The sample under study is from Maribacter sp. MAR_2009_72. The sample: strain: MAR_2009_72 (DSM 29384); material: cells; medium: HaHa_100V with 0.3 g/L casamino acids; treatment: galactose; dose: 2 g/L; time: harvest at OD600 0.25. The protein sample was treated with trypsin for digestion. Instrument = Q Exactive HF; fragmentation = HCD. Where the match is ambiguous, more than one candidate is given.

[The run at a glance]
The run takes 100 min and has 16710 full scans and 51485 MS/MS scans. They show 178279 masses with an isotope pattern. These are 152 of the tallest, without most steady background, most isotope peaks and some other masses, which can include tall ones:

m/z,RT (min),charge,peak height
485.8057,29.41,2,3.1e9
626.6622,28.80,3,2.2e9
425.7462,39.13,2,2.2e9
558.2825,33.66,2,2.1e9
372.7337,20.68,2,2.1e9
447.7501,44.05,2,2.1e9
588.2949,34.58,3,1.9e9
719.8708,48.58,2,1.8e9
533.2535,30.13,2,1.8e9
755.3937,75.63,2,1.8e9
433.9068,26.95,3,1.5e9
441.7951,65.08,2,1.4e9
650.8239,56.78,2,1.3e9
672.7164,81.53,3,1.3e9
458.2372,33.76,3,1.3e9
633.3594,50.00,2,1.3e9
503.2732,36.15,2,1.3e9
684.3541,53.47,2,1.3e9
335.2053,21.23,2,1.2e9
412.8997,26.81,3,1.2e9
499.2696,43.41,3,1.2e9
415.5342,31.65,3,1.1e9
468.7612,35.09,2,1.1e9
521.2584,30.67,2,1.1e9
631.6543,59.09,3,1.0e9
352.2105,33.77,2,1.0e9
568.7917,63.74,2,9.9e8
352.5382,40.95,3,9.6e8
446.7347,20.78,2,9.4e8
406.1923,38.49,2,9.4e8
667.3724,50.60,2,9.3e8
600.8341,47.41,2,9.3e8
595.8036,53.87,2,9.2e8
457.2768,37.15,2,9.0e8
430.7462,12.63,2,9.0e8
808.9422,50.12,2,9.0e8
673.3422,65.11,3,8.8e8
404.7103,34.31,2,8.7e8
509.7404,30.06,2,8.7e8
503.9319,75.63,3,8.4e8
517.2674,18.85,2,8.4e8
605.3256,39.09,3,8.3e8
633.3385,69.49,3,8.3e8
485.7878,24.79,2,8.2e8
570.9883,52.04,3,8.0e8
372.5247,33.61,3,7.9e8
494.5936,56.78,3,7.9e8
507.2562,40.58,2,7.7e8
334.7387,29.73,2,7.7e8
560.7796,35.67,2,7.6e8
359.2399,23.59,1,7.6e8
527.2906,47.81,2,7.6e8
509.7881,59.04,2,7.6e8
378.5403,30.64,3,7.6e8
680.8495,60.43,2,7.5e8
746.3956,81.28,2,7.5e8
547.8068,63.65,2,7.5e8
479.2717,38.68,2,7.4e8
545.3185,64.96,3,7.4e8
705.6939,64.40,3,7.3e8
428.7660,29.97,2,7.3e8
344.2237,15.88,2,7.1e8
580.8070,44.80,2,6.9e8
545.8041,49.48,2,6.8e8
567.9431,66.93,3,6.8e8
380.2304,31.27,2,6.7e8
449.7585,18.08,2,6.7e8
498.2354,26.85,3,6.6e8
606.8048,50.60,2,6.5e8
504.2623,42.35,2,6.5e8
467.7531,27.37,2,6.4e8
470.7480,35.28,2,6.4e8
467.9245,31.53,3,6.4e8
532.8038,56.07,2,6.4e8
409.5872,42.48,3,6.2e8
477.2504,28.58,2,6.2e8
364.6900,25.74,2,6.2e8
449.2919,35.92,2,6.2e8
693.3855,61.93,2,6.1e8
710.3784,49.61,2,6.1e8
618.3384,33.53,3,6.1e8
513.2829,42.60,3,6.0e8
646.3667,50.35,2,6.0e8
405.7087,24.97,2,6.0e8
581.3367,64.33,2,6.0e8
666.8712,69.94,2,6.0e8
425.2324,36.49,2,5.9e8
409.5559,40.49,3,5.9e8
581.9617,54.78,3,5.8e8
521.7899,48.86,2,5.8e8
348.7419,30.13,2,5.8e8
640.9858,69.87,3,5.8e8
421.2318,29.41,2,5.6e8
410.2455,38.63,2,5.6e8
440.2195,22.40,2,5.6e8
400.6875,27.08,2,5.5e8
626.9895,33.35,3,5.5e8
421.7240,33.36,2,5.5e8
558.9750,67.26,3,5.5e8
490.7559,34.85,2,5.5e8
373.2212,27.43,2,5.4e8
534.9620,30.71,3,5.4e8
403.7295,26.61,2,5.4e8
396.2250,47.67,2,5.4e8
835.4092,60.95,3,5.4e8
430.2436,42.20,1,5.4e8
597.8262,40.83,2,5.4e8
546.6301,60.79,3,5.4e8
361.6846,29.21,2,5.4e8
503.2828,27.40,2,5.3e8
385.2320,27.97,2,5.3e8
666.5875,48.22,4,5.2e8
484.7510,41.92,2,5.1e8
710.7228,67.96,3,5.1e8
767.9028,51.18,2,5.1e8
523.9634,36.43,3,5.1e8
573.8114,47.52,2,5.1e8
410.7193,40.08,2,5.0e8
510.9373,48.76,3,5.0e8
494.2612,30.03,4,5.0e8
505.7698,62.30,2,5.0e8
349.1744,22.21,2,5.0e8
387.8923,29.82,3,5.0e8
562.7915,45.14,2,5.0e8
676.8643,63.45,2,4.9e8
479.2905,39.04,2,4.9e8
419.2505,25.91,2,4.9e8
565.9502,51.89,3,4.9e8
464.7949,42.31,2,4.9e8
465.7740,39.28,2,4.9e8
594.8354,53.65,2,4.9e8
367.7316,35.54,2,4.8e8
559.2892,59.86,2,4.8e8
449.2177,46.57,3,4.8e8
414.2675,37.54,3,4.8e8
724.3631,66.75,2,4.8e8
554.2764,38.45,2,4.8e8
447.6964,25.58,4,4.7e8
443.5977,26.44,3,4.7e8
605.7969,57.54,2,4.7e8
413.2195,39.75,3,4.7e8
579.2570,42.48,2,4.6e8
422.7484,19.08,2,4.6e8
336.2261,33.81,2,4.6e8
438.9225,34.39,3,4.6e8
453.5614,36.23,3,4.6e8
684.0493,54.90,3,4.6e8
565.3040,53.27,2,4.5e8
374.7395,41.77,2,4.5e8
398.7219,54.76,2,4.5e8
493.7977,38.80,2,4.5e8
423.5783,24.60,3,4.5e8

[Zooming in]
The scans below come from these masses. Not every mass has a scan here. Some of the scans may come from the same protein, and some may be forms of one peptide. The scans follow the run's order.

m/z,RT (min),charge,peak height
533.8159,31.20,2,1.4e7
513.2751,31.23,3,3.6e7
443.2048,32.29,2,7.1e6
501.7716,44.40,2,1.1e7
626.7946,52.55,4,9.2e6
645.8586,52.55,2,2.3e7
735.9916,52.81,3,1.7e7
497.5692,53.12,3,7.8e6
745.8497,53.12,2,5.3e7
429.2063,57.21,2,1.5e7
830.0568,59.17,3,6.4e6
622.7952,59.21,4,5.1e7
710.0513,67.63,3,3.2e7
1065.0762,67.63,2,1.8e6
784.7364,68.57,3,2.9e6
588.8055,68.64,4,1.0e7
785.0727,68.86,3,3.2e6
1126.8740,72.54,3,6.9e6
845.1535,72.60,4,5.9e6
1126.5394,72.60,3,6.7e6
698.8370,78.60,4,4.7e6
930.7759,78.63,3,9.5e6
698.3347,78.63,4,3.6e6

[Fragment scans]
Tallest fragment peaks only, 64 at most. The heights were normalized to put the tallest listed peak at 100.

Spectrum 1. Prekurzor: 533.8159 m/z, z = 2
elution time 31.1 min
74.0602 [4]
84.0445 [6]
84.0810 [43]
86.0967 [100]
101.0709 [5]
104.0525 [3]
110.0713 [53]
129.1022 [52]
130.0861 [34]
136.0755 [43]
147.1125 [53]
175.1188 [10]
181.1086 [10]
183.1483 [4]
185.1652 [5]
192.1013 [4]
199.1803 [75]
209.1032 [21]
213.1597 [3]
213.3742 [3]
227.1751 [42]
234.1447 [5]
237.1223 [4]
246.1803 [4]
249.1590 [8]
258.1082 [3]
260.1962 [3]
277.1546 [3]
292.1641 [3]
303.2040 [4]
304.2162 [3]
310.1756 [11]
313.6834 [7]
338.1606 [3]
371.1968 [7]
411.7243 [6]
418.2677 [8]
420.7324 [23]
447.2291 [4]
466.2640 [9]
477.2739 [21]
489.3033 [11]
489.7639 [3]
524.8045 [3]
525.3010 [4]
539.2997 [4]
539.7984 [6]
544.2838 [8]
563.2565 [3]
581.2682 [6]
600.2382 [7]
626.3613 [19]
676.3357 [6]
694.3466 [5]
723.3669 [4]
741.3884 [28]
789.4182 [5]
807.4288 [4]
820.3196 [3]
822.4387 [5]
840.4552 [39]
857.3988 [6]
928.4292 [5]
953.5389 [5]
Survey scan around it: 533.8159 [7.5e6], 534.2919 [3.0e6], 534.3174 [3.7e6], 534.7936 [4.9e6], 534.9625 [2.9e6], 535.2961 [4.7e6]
Sequences that fit:
* LLVDHAGTIK | firm, 99%
Assigned peaks:
74.06	imm T
84.08	imm K-NH3
86.10	imm L/I
110.07	imm H
129.10	y1-H2O+
130.09	y1-NH3+
147.11	y1+
181.11	internal-HA-CO
185.17	internal-LV-CO
199.18	a2+
209.10	internal-HA
213.16	internal-LV
227.18	b2+
260.20	y2+
313.68	y6++
371.20	y7++
411.72	y8-H2O++
418.27	y4+
420.73	y8++
477.27	y9++
489.30	y5+
524.80	precursor-H2O++
525.30	precursor-NH3++
626.36	y6+
741.39	y7+
789.42	b8-H2O+
807.43	b8+
822.44	y8-H2O+
840.46	y8+
953.54	y9+

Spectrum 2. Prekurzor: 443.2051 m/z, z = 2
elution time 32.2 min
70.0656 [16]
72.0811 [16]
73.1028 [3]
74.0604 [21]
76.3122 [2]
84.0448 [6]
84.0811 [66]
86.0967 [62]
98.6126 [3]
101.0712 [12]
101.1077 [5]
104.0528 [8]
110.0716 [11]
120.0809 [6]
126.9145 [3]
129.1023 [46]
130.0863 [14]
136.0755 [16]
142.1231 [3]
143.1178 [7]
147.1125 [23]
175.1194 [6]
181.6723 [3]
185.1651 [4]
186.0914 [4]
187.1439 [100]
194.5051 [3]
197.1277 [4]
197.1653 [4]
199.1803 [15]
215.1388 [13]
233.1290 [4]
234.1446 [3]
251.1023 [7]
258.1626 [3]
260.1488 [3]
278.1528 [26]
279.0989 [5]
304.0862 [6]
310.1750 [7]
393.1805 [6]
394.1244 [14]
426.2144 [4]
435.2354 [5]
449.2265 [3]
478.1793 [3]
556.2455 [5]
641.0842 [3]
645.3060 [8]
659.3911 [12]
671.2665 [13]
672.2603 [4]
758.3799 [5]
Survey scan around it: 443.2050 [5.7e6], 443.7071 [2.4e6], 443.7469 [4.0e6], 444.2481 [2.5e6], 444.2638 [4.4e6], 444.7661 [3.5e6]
Sequences that fit:
* TLDYDMK | firm, 98%
From: Amidohydrolase (SAMN05192545_1751, A0ABY0UG99, Maribacter dokdonensis)
Assigned peaks:
74.06	a1+
84.08	imm K-NH3
86.10	imm L/I
101.11	imm K
104.05	imm M
129.10	y1-H2O+
130.09	y1-NH3+
136.08	imm Y
147.11	y1+
187.14	a2+
197.13	b2-H2O+
215.14	b2+
251.10	internal-DY-CO
278.15	y2+
279.10	internal-DY
393.18	y3+
394.12	internal-DYD
556.25	y4+
671.27	y5+

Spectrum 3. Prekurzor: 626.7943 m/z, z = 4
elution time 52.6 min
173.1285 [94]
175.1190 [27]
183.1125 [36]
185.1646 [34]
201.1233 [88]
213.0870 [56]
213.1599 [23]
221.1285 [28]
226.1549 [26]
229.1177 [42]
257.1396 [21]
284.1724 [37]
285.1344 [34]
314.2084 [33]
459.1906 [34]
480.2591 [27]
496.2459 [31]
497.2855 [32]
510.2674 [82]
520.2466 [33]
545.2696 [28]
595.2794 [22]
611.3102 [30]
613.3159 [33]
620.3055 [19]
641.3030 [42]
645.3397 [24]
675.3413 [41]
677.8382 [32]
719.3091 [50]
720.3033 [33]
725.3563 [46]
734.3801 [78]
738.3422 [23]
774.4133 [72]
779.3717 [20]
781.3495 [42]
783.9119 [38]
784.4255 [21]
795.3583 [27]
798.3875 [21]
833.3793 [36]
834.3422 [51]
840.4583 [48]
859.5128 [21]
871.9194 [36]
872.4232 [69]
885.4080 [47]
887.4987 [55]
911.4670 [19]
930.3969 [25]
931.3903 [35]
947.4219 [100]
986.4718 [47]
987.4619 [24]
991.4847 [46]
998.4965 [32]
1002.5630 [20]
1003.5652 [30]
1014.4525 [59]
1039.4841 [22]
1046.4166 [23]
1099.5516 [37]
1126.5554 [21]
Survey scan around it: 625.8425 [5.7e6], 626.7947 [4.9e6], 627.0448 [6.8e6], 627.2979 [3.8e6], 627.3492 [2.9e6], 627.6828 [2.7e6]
Sequences that fit:
* LDFDRDANPDVM(ox)LNFNTPEHK | firm, 99%
Assigned peaks:
201.12	a2+
229.12	b2+
284.17	y2+
459.19	internal-PDVM(ox)
510.27	y4+
611.31	y5+
725.36	y6+
779.37	y13++
833.38	b7+
871.92	y15++
872.42	y7+
930.40	b8-NH3+
947.42	b8+
986.47	y8+
1099.55	y9+

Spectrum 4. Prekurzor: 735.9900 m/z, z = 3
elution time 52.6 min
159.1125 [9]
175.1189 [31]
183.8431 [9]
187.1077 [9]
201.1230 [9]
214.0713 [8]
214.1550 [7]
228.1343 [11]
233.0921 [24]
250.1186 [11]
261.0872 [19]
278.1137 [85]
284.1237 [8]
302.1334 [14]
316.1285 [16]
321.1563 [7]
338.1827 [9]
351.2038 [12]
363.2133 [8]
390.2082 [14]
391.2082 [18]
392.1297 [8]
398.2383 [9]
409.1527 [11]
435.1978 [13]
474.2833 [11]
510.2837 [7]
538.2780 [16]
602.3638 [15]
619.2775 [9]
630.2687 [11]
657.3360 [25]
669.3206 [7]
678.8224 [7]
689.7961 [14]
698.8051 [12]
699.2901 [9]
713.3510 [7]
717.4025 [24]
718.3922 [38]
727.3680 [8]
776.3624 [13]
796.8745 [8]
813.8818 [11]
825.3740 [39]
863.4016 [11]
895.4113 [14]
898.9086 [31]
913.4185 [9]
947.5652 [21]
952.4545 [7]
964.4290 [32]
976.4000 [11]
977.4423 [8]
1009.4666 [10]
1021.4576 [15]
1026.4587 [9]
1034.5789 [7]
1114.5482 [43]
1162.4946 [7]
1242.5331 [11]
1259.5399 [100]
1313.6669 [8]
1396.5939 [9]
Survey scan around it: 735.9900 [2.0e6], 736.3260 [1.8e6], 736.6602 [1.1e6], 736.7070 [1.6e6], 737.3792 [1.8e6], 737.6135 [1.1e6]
Sequences that fit:
* YNMFGPVHPWNNENDNTR via the M+1 peak | firm, 99%
Assigned peaks:
175.12	y1+
250.12	a2+
261.09	b2-NH3+
278.11	b2+
390.21	y3+
391.21	internal-GPVH
392.13	b3-NH3+
409.15	b3+
619.28	y5+
630.27	y10++
689.80	y11-H2O++
698.81	y11++
796.87	y13++
825.37	y14++
898.91	y15++
964.43	y16++
976.40	y8+
1021.46	y17++
1026.46	b9-NH3+
1162.49	y9+
1242.53	y10-NH3+
1259.54	y10+
1396.59	y11+

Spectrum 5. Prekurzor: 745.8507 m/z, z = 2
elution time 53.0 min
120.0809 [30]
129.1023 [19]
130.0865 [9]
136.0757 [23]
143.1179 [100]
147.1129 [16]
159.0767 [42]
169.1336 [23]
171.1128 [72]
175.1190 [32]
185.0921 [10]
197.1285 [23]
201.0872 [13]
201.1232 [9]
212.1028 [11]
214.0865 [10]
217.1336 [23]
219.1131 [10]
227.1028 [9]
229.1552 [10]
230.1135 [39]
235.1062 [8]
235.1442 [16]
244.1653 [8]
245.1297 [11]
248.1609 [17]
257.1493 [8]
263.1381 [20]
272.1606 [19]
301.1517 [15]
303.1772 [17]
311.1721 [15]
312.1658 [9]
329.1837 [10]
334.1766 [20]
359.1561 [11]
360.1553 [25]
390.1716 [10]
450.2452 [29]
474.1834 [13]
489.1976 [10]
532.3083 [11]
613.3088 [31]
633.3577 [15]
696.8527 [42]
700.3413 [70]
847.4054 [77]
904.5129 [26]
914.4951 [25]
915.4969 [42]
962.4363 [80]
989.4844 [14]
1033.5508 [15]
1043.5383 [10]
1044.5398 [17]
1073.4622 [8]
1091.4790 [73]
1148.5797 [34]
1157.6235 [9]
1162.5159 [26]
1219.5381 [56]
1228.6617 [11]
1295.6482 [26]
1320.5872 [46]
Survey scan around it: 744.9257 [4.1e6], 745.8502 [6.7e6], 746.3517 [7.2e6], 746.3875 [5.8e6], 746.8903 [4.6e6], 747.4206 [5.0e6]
Sequences that fit:
* AVTGAEDFSYFQR | firm, 99%
From: Amidohydrolase (SAMN05192545_1751, A0ABY0UG99, Maribacter dokdonensis)
Assigned peaks:
120.08	imm F
136.08	imm Y
143.12	a2+
159.08	internal-TG
171.11	b2+
175.12	y1+
201.09	internal-AE
201.12	internal-VT
212.10	internal-TGA-H2O
230.11	internal-TGA
235.11	internal-FS
244.17	a3+
272.16	b3+
303.18	y2+
311.17	b4-H2O+
329.18	b4+
359.16	internal-TGAE
450.25	y3+
613.31	y4+
700.34	y5+
847.41	y6+
962.44	y7+
1073.46	y8-H2O+
1091.48	y8+
1162.52	y9+
1219.54	y10+
1320.59	y11+
Looks chimeric with: VPFDEGTLTGNLTK [z=2] - y1+ 147.11, b2+ 197.13, y2+ 248.16, y5+ 532.31, y6+ 633.36, y9+ 904.51, y10+ 1033.55, y11+ 1148.58, y12+ 1295.65

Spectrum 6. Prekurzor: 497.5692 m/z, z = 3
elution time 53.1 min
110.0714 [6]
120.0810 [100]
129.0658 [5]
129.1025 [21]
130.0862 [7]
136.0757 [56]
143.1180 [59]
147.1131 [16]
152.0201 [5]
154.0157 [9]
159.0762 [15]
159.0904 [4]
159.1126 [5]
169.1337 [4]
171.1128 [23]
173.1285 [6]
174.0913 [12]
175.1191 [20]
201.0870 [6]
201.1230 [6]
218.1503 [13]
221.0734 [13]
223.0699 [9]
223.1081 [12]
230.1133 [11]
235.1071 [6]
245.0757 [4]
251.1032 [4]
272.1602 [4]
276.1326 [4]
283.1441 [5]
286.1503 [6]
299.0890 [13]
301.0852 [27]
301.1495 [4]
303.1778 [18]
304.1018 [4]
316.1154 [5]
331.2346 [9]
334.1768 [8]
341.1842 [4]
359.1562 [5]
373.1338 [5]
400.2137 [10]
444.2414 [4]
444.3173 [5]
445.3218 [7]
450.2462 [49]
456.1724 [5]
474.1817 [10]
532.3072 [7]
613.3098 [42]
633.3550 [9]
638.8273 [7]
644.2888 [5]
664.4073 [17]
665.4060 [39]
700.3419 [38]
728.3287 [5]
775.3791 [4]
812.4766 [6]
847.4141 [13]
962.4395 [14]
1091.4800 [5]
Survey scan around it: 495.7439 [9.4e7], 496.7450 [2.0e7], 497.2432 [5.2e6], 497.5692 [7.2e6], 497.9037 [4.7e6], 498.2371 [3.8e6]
The same neutral mass as scan 5, at another charge and at about the same time. Shared peaks include scan 5's y1+, y2+, y3+, y4+, y5+, y6+, y7+ and y8+.
Sequences that fit:
* AVTGAEDFSYFQR | firm, 99%
From: Amidohydrolase (SAMN05192545_1751, A0ABY0UG99, Maribacter dokdonensis)
Assigned peaks:
120.08	imm F
129.07	internal-GA
136.08	imm Y
143.12	a2+
159.08	internal-TG
171.11	b2+
173.13	internal-VT-CO
175.12	y1+
201.09	internal-AE
201.12	internal-VT
223.11	internal-SY-CO
230.11	internal-TGA
235.11	internal-FS
245.08	internal-ED
251.10	internal-SY
272.16	b3+
276.13	internal-FQ
286.15	y2-NH3+
303.18	y2+
316.12	internal-AED
359.16	internal-TGAE
373.13	internal-GAED
450.25	y3+
613.31	y4+
644.29	b7+
700.34	y5+
847.41	y6+
962.44	y7+
1091.48	y8+

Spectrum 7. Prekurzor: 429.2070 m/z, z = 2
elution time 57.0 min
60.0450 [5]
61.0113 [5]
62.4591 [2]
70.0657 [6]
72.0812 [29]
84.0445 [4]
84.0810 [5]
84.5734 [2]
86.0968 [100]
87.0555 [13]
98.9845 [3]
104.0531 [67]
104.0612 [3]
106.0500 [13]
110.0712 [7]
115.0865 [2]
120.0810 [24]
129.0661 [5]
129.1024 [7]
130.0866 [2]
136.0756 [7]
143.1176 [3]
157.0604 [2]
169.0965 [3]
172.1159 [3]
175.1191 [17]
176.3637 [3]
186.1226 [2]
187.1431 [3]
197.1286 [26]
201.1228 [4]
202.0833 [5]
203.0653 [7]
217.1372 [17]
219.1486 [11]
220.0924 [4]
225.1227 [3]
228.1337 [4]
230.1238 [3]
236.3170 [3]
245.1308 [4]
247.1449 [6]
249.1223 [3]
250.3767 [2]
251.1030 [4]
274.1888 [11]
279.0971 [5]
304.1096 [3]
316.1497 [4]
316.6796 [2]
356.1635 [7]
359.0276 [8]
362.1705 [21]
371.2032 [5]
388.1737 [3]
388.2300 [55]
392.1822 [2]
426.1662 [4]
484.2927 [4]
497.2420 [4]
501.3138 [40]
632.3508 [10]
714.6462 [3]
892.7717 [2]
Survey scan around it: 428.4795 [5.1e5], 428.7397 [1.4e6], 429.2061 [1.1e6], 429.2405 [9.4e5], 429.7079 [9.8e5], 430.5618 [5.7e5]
Sequences that fit:
* VFDYLNS | speculative, 35%
From: Uncharacterized protein (SAMN05192540_1878, A0A1H4N839, Maribacter dokdonensis), if the peptide is right
Assigned peaks:
60.05	imm S
72.08	imm V
86.10	imm L/I
87.06	imm N
106.05	y1+
120.08	imm F
136.08	imm Y
202.08	y2-H2O+
203.07	y2-NH3+
219.15	a2+
220.09	y2+
247.14	b2+
316.15	y3-NH3+
362.17	b3+
392.18	internal-DYL
426.17	internal-FDY

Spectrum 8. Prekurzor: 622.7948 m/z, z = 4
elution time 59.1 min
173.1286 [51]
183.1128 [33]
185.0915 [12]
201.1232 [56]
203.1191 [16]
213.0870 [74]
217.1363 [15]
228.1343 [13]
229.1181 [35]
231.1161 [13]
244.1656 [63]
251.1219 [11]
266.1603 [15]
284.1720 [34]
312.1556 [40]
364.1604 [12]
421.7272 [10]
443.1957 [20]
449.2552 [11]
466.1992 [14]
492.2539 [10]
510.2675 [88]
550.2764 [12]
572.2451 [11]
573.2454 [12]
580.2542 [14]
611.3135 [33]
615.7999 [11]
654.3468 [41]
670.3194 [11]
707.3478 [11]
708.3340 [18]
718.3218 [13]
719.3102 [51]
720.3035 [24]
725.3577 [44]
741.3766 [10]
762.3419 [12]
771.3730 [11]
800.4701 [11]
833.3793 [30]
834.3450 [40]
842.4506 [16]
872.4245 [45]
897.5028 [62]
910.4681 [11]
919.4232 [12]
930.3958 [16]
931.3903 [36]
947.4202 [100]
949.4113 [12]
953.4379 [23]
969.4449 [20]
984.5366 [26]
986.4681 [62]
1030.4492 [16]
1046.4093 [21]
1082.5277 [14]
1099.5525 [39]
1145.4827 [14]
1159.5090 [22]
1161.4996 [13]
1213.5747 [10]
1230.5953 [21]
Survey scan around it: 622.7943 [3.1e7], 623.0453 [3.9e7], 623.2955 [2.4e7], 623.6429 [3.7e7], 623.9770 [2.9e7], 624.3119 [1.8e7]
Against scan 3, this peptide measures about 16.00 Da lighter. Shared peaks include that scan's b8+, y2+, y4+, y5+, y6+, y7+, y8+ and y9+. Moved by the same mass, divided by the ion's charge: scan 3's y13++ to 771.37.
Sequences that fit:
* LDFDRDANPDVMLNFNTPEHK | firm, 99%
Assigned peaks:
185.09	internal-PD-CO
201.12	a2+
203.12	internal-VM-CO
213.09	internal-PD
228.13	internal-LN
229.12	b2+
231.12	internal-VM
266.16	y2-H2O+
284.17	y2+
312.16	internal-PDV
364.16	internal-PEH
443.20	internal-PDVM
492.25	y4-H2O+
510.27	y4+
550.28	y9++
580.25	b10++
611.31	y5+
615.80	y10++
670.32	internal-PDVMLN
707.35	y6-H2O+
708.33	y6-NH3+
725.36	y6+
762.34	b6+
771.37	y13++
833.38	b7+
872.42	y7+
919.42	a8+
930.40	b8-NH3+
947.42	b8+
969.44	y8-NH3+
986.47	y8+
1082.53	y9-NH3+
1099.55	y9+
1159.51	b10+
1213.57	y10-NH3+
1230.60	y10+

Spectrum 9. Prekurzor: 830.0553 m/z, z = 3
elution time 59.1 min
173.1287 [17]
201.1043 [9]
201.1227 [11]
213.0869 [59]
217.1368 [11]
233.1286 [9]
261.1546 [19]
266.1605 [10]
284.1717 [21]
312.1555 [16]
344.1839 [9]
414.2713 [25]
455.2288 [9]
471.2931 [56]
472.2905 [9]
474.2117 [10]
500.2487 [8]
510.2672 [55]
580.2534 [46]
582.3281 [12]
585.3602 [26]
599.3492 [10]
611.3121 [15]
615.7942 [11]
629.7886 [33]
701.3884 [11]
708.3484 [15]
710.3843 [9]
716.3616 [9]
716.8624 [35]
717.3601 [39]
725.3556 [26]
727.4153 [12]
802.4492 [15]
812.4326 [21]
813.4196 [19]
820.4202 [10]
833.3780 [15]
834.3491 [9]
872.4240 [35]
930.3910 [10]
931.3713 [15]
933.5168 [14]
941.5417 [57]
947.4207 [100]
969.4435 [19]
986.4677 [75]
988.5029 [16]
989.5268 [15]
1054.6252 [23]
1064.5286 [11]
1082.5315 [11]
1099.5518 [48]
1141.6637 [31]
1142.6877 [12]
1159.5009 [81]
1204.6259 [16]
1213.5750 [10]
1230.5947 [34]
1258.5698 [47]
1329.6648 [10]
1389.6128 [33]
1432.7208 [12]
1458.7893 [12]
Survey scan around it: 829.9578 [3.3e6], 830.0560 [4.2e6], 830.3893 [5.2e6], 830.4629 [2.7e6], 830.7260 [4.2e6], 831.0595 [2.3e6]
The same neutral mass as scan 8, in a different charge state and at about the same time. Recurring here: that scan's y4+, y5+, y6+, y7+, y8+, y9+, y10+ and y10++.
Sequences that fit:
* LDFDRDANPDVMLNFNTPEHK | firm, 99%
Assigned peaks:
201.12	a2+
213.09	internal-PD
266.16	y2-H2O+
284.17	y2+
312.16	internal-PDV
474.21	b8++
510.27	y4+
580.25	b10++
611.31	y5+
615.79	y10++
629.79	b11++
725.36	y6+
833.38	b7+
872.42	y7+
930.39	b8-NH3+
947.42	b8+
969.44	y8-NH3+
986.47	y8+
1082.53	y9-NH3+
1099.55	y9+
1159.50	b10+
1213.58	y10-NH3+
1230.59	y10+
1258.57	b11+
1329.66	y11+
1389.61	b12+
Looks chimeric with: SIGPYSLITQQPLGGK [z=2] - y3+ 261.15, y5+ 471.29, y6+ 599.35, y9+ 941.54, y10+ 1054.63, y11+ 1141.66, y14+ 1458.79

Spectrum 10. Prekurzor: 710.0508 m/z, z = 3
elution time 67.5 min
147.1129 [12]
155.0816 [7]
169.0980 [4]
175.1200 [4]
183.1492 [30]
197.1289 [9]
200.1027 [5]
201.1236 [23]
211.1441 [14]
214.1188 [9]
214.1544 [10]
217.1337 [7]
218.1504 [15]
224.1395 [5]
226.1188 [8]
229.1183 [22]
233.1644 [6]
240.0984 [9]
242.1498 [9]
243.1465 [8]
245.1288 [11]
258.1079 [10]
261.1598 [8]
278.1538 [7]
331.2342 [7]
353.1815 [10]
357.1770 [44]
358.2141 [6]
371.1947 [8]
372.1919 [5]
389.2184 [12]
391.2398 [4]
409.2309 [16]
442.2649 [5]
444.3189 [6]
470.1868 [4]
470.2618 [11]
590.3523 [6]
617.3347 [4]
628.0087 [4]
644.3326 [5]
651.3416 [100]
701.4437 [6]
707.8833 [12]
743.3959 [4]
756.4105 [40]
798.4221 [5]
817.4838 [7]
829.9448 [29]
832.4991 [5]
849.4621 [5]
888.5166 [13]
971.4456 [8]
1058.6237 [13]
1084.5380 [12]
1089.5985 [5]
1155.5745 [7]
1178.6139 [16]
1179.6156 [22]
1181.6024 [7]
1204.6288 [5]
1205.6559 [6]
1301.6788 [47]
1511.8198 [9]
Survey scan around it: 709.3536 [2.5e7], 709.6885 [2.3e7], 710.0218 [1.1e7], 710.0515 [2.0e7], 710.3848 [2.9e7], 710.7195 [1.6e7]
Sequences that fit:
* VEQLFPLPDEQMKEIIAK | firm, 99%
Assigned peaks:
147.11	y1+
183.15	internal-PL-CO
201.12	a2+
211.14	internal-PL
214.15	internal-QL-CO
217.13	internal-FP-CO
218.15	y2+
229.12	b2+
233.16	internal-LF-CO
240.10	internal-EQ-H2O
242.15	internal-QL
245.13	internal-FP
258.11	internal-EQ
261.16	internal-LF
331.23	y3+
353.18	internal-EQL-H2O
357.18	b3+
358.21	internal-LFP
371.19	internal-EQL
389.22	internal-QLF
442.26	a4+
444.32	y4+
470.19	internal-PDEQ
470.26	b4+
617.33	b5+
651.34	y11++
707.88	y12++
756.41	y13++
829.94	y14++
832.50	y7+
1089.60	y9+
1204.63	y10+
1301.68	y11+
1511.82	y13+

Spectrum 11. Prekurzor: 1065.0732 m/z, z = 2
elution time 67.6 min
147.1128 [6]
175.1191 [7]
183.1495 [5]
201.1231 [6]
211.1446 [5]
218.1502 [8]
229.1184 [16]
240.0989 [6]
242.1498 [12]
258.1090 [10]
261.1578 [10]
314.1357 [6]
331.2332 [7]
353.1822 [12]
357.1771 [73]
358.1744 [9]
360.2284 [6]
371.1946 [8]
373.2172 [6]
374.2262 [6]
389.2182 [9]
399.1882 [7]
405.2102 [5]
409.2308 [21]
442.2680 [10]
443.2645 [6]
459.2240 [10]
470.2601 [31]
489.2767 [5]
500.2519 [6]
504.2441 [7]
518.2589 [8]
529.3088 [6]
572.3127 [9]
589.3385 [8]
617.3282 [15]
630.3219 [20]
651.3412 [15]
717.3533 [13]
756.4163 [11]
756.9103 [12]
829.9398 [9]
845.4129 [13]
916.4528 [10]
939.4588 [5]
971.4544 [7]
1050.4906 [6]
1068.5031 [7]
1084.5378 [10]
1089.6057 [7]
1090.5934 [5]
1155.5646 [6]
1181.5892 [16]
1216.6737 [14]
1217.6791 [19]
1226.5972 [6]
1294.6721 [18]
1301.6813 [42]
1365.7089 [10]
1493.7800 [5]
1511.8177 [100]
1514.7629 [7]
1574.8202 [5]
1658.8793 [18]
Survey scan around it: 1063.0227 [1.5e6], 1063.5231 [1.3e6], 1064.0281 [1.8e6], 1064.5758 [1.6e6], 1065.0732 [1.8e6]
Sequences that fit:
* VEQLFPLPDEQMKEIIAK via the M+1 peak | firm, 99%
Assigned peaks:
147.11	y1+
183.15	internal-PL-CO
201.12	a2+
211.14	internal-PL
218.15	y2+
229.12	b2+
240.10	internal-EQ-H2O
242.15	internal-QL
258.11	internal-EQ
261.16	internal-LF
331.23	y3+
353.18	internal-EQL-H2O
357.18	b3+
371.19	internal-EQL
389.22	internal-QLF
442.27	a4+
470.26	b4+
518.26	internal-EQLF
589.34	a5+
617.33	b5+
651.34	y11++
756.42	y13++
829.94	y14++
1089.61	y9+
1301.68	y11+
1511.82	y13+
1658.88	y14+

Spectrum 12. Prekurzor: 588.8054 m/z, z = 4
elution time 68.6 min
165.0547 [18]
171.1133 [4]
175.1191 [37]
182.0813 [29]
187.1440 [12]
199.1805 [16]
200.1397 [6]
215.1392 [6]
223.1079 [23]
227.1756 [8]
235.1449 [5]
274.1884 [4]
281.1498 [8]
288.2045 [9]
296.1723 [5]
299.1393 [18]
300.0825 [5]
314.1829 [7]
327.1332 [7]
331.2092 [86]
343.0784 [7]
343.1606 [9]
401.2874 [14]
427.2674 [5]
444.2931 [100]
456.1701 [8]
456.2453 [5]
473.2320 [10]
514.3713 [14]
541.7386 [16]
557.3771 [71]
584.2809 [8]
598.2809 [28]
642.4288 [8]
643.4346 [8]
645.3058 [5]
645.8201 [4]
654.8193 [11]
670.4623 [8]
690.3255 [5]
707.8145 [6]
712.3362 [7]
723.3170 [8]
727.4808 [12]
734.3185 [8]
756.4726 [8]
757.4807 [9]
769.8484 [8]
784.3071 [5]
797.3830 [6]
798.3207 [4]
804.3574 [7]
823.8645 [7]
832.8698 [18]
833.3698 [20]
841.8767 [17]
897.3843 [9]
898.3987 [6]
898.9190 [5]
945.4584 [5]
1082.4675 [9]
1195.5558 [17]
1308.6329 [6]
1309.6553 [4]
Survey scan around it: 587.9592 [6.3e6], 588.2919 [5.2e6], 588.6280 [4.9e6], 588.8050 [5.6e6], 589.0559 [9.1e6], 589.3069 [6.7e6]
Sequences that fit:
* SYPHHTPDFLIDDSGLLLGVR | firm, 99%
From: Amidohydrolase (SAMN05192545_1751, A0ABY0UG99, Maribacter dokdonensis)
Assigned peaks:
171.11	internal-GL
175.12	y1+
199.18	internal-LI-CO
223.11	a2+
227.18	internal-LI
274.19	y2+
314.18	y3-NH3+
331.21	y3+
427.27	y4-NH3+
444.29	y4+
541.74	b9++
557.38	y5+
598.28	b10++
645.82	b11-H2O++
654.82	b11++
670.46	y6+
712.34	b12++
723.32	b6+
727.48	y7+
769.85	b13++
804.36	b14-H2O++
832.87	b15-H2O++
833.37	b15-H2O++ M+1
841.88	b15++
1082.47	b9+
1195.56	b10+
1308.63	b11+
Looks chimeric with: YYEMASNFNQLLLR [z=3] - y2+ 288.20, b2+ 327.13, y3+ 401.29, y4+ 514.37, y5+ 642.43, y6+ 756.47

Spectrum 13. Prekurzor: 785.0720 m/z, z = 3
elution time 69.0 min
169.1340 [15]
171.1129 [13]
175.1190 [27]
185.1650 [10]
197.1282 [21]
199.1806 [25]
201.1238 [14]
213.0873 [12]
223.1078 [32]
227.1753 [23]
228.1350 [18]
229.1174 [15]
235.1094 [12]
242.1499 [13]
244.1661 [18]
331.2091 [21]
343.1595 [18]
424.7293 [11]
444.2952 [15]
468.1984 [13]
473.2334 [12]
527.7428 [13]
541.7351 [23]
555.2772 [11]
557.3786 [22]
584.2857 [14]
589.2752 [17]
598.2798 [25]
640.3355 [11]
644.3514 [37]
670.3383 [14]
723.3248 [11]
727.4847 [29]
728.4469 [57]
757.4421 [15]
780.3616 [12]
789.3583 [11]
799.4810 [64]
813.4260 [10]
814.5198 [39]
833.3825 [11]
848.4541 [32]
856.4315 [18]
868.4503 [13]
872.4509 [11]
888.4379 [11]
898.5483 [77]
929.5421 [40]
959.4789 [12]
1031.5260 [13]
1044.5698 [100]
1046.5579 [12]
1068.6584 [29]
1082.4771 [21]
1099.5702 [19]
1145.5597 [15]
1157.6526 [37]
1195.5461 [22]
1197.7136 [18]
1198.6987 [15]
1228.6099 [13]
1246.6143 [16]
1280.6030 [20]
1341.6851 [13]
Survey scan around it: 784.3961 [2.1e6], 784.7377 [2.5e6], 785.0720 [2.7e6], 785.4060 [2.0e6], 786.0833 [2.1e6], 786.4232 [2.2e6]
Sequences that fit:
* SYPHHTPDFLIDDSGLLLGVR via the M+1 peak | firm, 99%
From: Amidohydrolase (SAMN05192545_1751, A0ABY0UG99, Maribacter dokdonensis)
Assigned peaks:
175.12	y1+
223.11	a2+
331.21	y3+
444.30	y4+
468.20	b8++
541.74	b9++
557.38	y5+
589.28	b10-H2O++
598.28	b10++
723.32	b6+
727.48	y7+
814.52	y8+
929.54	y9+
1044.57	y10+
1082.48	b9+
1157.65	y11+
1195.55	b10+

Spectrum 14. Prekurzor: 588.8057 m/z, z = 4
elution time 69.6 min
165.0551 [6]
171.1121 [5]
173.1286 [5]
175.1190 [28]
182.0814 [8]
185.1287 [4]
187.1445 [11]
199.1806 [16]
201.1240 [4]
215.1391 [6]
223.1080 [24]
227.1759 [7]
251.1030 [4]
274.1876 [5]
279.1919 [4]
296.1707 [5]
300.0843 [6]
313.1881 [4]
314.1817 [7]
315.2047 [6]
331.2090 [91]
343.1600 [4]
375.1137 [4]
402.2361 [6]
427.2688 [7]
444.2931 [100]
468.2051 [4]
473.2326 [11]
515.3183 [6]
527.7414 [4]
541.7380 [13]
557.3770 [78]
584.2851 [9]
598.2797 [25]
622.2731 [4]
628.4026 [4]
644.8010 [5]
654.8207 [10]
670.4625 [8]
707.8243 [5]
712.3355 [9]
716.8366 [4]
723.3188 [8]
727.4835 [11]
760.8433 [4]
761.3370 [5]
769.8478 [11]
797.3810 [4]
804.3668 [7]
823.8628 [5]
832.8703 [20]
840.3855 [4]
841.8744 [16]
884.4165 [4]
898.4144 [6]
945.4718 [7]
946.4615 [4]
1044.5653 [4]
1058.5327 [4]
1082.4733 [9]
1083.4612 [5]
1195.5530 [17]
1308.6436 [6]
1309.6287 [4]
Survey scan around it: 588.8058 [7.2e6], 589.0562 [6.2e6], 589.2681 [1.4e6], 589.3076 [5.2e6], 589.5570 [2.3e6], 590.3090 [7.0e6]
The same precursor as scan 12. Shared peaks include scan 12's b15++, y1+, y2+, y3+, y4+, y5+, y6+ and y7+.
Sequences that fit:
* SYPHHTPDFLIDDSGLLLGVR | firm, 99%
From: Amidohydrolase (SAMN05192545_1751, A0ABY0UG99, Maribacter dokdonensis)
Assigned peaks:
171.11	internal-GL
175.12	y1+
199.18	internal-LI-CO
223.11	a2+
227.18	internal-LI
251.10	b2+
274.19	y2+
279.19	y5++
314.18	y3-NH3+
331.21	y3+
375.11	internal-DDSG
427.27	y4-NH3+
444.29	y4+
468.21	b8++
541.74	b9++
557.38	y5+
598.28	b10++
622.27	b5+
654.82	b11++
670.46	y6+
712.34	b12++
723.32	b6+
727.48	y7+
760.84	b13-H2O++
769.85	b13++
804.37	b14-H2O++
832.87	b15-H2O++
841.87	b15++
898.41	b16++
1044.57	y10+
1082.47	b9+
1195.55	b10+
1308.64	b11+

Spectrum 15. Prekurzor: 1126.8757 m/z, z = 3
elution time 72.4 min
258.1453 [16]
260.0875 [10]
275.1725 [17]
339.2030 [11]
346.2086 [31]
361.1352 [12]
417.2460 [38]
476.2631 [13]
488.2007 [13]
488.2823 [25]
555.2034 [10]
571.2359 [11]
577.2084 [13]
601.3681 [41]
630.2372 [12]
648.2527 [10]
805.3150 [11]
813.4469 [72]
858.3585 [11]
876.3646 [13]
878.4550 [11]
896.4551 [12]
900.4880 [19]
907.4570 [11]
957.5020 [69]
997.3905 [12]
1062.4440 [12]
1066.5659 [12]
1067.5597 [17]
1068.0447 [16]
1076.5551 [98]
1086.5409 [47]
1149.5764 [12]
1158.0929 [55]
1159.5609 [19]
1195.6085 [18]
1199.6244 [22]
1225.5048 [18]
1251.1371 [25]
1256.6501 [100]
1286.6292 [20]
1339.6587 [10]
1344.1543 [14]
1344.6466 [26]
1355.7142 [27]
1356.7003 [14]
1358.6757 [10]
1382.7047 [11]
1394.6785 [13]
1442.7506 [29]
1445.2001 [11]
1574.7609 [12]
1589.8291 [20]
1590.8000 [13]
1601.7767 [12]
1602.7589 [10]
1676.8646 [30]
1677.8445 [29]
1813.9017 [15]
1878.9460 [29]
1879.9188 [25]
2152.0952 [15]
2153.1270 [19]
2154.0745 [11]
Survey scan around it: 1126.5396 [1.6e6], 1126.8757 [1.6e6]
Sequences that fit:
* VESGDTTDAWYPQLHSFSVGLEGSPDLAAAQK via the M+2 peak | firm, 99%
Assigned peaks:
258.15	y2-NH3+
260.09	internal-SGD
275.17	y2+
339.20	internal-PQL
346.21	y3+
361.14	internal-SGDT
417.25	y4+
476.26	internal-PQLH
488.20	b5+
488.28	y5+
571.24	b6-H2O+
601.37	y6+
805.32	b8+
813.45	y8+
858.36	b9-H2O+
876.36	b9+
900.49	y9+
907.46	y18++
957.50	y10+
1062.44	b10+
1067.56	y21-H2O++
1068.04	y21-NH3++
1076.56	y21++
1086.54	y11+
1149.58	y22-NH3++
1158.09	y22++
1199.62	y12+
1225.50	b11+
1251.14	y23++
1256.65	y13+
1286.63	y24++
1344.15	y25++
1344.65	y25++ M+1
1355.71	y14+
1394.68	y26++
1442.75	y15+
1445.20	y27++
1574.76	y30++
1589.83	y16+
1676.86	y17+
1813.90	y18+
2152.10	y21+

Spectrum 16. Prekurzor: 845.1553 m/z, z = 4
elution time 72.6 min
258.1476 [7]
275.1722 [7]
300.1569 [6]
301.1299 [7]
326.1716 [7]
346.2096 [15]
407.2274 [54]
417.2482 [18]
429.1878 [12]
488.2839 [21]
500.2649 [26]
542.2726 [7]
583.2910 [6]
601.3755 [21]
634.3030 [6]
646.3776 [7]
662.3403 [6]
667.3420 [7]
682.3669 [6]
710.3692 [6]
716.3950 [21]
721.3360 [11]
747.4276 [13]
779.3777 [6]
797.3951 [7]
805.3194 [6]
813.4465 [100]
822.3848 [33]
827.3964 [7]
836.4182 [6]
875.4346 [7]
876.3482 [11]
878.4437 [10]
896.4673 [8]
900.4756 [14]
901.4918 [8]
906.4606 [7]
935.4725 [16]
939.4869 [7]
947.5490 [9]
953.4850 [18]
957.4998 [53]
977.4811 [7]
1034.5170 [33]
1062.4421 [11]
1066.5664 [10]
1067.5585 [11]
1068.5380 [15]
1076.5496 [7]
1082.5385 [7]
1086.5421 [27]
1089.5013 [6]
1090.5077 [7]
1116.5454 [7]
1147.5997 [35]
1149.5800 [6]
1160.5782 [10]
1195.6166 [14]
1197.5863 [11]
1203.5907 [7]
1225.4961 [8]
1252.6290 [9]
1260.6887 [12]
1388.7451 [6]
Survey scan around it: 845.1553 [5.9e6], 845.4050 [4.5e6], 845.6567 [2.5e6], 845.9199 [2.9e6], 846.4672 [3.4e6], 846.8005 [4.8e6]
Sequences that fit:
* VESGDTTDAWYPQLHSFSVGLEGSPDLAAAQK via the M+1 peak | good, 90%
Assigned peaks:
258.15	y2-NH3+
275.17	y2+
300.16	internal-GLE
326.17	internal-PDL
346.21	y3+
407.23	y8++
417.25	y4+
488.28	y5+
601.38	y6+
716.40	y7+
805.32	b8+
813.45	y8+
876.35	b9+
900.48	y9+
939.49	y10-H2O+
957.50	y10+
1062.44	b10+
1067.56	y21-H2O++
1068.54	y11-H2O+
1076.55	y21++
1086.54	y11+
1089.50	b20++
1149.58	y22-NH3++
1225.50	b11+

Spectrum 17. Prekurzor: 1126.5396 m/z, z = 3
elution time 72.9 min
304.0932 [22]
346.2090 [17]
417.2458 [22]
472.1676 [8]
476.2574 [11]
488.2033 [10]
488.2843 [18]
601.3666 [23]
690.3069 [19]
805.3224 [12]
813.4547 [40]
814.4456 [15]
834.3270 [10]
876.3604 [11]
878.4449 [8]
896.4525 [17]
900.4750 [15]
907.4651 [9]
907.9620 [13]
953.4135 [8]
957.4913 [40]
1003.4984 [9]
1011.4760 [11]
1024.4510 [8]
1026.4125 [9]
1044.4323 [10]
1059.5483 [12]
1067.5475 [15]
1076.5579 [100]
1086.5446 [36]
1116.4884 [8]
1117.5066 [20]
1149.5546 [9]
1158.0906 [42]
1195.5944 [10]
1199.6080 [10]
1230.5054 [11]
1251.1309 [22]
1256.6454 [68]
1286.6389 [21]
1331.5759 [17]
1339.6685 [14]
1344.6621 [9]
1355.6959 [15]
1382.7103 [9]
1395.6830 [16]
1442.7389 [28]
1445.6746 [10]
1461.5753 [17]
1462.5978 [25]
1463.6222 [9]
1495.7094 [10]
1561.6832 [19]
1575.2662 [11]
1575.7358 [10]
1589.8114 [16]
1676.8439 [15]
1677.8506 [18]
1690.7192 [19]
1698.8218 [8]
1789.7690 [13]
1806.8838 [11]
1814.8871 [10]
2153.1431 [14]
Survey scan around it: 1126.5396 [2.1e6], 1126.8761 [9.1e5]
Sequences that fit:
* VESGDTTDAWYPQLHSFSVGLEGSPDLAAAQK via the M+1 peak | firm, 99%
Assigned peaks:
346.21	y3+
417.25	y4+
488.20	b5+
488.28	y5+
601.37	y6+
690.31	b7+
805.32	b8+
813.45	y8+
876.36	b9+
900.48	y9+
907.47	y18++
907.96	y18++ M+1
957.49	y10+
1044.43	b10-H2O+
1067.55	y21-H2O++
1076.56	y21++
1086.54	y11+
1149.55	y22-NH3++
1158.09	y22++
1199.61	y12+
1251.13	y23++
1256.65	y13+
1286.64	y24++
1355.70	y14+
1442.74	y15+
1589.81	y16+
1676.84	y17+
1677.85	y17+ M+1

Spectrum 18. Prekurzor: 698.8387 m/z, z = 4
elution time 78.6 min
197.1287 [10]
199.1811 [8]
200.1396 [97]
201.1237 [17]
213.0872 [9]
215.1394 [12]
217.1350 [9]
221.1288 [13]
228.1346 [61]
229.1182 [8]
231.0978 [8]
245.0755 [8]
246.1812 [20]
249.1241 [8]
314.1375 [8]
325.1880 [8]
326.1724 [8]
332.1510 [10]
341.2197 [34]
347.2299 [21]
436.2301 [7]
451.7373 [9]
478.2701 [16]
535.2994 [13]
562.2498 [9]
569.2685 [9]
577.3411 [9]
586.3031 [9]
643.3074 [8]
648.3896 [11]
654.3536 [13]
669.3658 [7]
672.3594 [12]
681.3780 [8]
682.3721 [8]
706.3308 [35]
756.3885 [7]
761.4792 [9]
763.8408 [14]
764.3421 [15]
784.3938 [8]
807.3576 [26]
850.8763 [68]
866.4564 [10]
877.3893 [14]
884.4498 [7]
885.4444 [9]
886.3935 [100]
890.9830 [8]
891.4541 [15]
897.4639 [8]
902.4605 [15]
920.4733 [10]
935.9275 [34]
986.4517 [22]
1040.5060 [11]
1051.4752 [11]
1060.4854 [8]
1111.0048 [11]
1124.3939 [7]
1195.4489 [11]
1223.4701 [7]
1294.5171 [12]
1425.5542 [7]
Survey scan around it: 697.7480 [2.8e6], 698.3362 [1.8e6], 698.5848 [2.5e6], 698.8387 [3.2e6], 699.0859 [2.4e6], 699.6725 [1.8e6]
Sequences that fit:
* NLITETFTVASSDFGRDDDEVMTVK via the M+2 peak | firm, 99%
Assigned peaks:
197.13	internal-IT-H2O
200.14	a2+
201.12	internal-TV
213.09	internal-TE-H2O
215.14	internal-IT
221.13	internal-TF-CO
228.13	b2+
229.12	internal-EV
231.10	internal-TE
245.08	internal-DE
246.18	y2+
249.12	internal-TF
341.22	b3+
347.23	y3+
478.27	y4+
577.34	y5+
654.35	b6-H2O+
672.36	b6+
706.33	y12++
763.84	y13++
764.34	y13++ M+1
807.36	y14++
850.88	y15++
877.39	y16-H2O++
886.39	y16++
902.46	b8-H2O+
920.47	b8+
935.93	y17++
986.45	y18++

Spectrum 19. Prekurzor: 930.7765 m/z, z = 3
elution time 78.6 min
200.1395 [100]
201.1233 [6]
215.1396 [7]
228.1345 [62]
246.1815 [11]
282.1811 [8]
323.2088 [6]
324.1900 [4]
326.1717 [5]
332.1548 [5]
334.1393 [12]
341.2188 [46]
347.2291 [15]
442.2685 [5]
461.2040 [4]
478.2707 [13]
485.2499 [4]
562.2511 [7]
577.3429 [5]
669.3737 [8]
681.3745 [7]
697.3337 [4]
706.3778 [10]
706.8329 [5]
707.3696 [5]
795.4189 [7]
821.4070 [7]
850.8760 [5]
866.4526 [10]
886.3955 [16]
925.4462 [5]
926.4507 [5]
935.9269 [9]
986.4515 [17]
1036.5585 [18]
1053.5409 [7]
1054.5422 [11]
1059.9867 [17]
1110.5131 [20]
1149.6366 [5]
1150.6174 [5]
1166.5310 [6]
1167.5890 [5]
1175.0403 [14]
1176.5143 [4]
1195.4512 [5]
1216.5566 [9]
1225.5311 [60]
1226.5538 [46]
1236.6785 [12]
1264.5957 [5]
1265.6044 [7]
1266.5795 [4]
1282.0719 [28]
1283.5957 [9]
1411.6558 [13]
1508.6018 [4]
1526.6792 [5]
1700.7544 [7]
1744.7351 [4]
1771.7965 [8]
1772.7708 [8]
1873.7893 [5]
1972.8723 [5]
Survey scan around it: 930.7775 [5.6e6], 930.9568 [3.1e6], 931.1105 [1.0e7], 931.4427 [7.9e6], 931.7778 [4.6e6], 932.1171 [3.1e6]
Sequences that fit:
* NLITETFTVASSDFGRDDDEVMTVK | firm, 99%
Assigned peaks:
200.14	a2+
201.12	internal-TV
215.14	internal-IT
228.13	b2+
246.18	y2+
323.21	b3-H2O+
324.19	b3-NH3+
341.22	b3+
347.23	y3+
442.27	b4+
461.20	internal-EVMT
478.27	y4+
577.34	y5+
706.38	y6+
821.41	y7+
850.88	y15++
886.40	y16++
935.93	y17++
986.45	y18++
1059.99	y19++
1110.51	y20++
1166.53	y21-NH3++
1175.04	y21++
1216.56	y22-H2O++
1264.60	y11+
1265.60	y11+ M+1
1411.66	y12+
1526.68	y13+
1700.75	y15+
1771.80	y16+
Looks chimeric with: AFDIDMIKEVYANMAK [z=2] - b3+ 334.14, b5+ 562.25, y6+ 697.33, y8+ 925.45, y9+ 1053.54

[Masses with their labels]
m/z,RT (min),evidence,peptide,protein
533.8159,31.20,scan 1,LLVDHAGTIK,-
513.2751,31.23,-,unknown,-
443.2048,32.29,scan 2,TLDYDMK,Amidohydrolase (A0ABY0UG99)
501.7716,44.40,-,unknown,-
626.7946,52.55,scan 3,LDFDRDANPDVM(ox)LNFNTPEHK,-
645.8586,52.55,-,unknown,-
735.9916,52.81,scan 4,YNMFGPVHPWNNENDNTR via the M+1 peak,-
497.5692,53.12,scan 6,AVTGAEDFSYFQR,Amidohydrolase (A0ABY0UG99)
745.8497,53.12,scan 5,AVTGAEDFSYFQR,Amidohydrolase (A0ABY0UG99)
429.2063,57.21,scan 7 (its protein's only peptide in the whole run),VFDYLNS (only a guess),"Uncharacterized protein (A0A1H4N839), if the peptide is right (rests on one peptide)"
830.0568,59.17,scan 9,LDFDRDANPDVMLNFNTPEHK,-
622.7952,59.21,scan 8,LDFDRDANPDVMLNFNTPEHK,-
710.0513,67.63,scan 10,VEQLFPLPDEQMKEIIAK,-
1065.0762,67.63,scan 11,VEQLFPLPDEQMKEIIAK via the M+1 peak,-
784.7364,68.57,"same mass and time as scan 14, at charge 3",SYPHHTPDFLIDDSGLLLGVR,Amidohydrolase (A0ABY0UG99)
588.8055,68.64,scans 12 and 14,SYPHHTPDFLIDDSGLLLGVR,Amidohydrolase (A0ABY0UG99)
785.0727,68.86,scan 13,SYPHHTPDFLIDDSGLLLGVR via the M+1 peak,Amidohydrolase (A0ABY0UG99)
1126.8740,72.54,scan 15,VESGDTTDAWYPQLHSFSVGLEGSPDLAAAQK via the M+2 peak,-
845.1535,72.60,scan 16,VESGDTTDAWYPQLHSFSVGLEGSPDLAAAQK via the M+1 peak,-
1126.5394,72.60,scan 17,VESGDTTDAWYPQLHSFSVGLEGSPDLAAAQK via the M+1 peak,-
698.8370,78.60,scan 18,NLITETFTVASSDFGRDDDEVMTVK via the M+2 peak,-
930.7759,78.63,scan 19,NLITETFTVASSDFGRDDDEVMTVK,-
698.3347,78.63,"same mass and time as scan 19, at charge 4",NLITETFTVASSDFGRDDDEVMTVK,-

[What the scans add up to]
- Scans 2, 5, 6, 12, 13 and 14: 3 peptides of Amidohydrolase (SAMN05192545_1751, A0ABY0UG99, Maribacter dokdonensis). These scans cover residues 294-300, 361-373 and 392-412 of its 436 residues.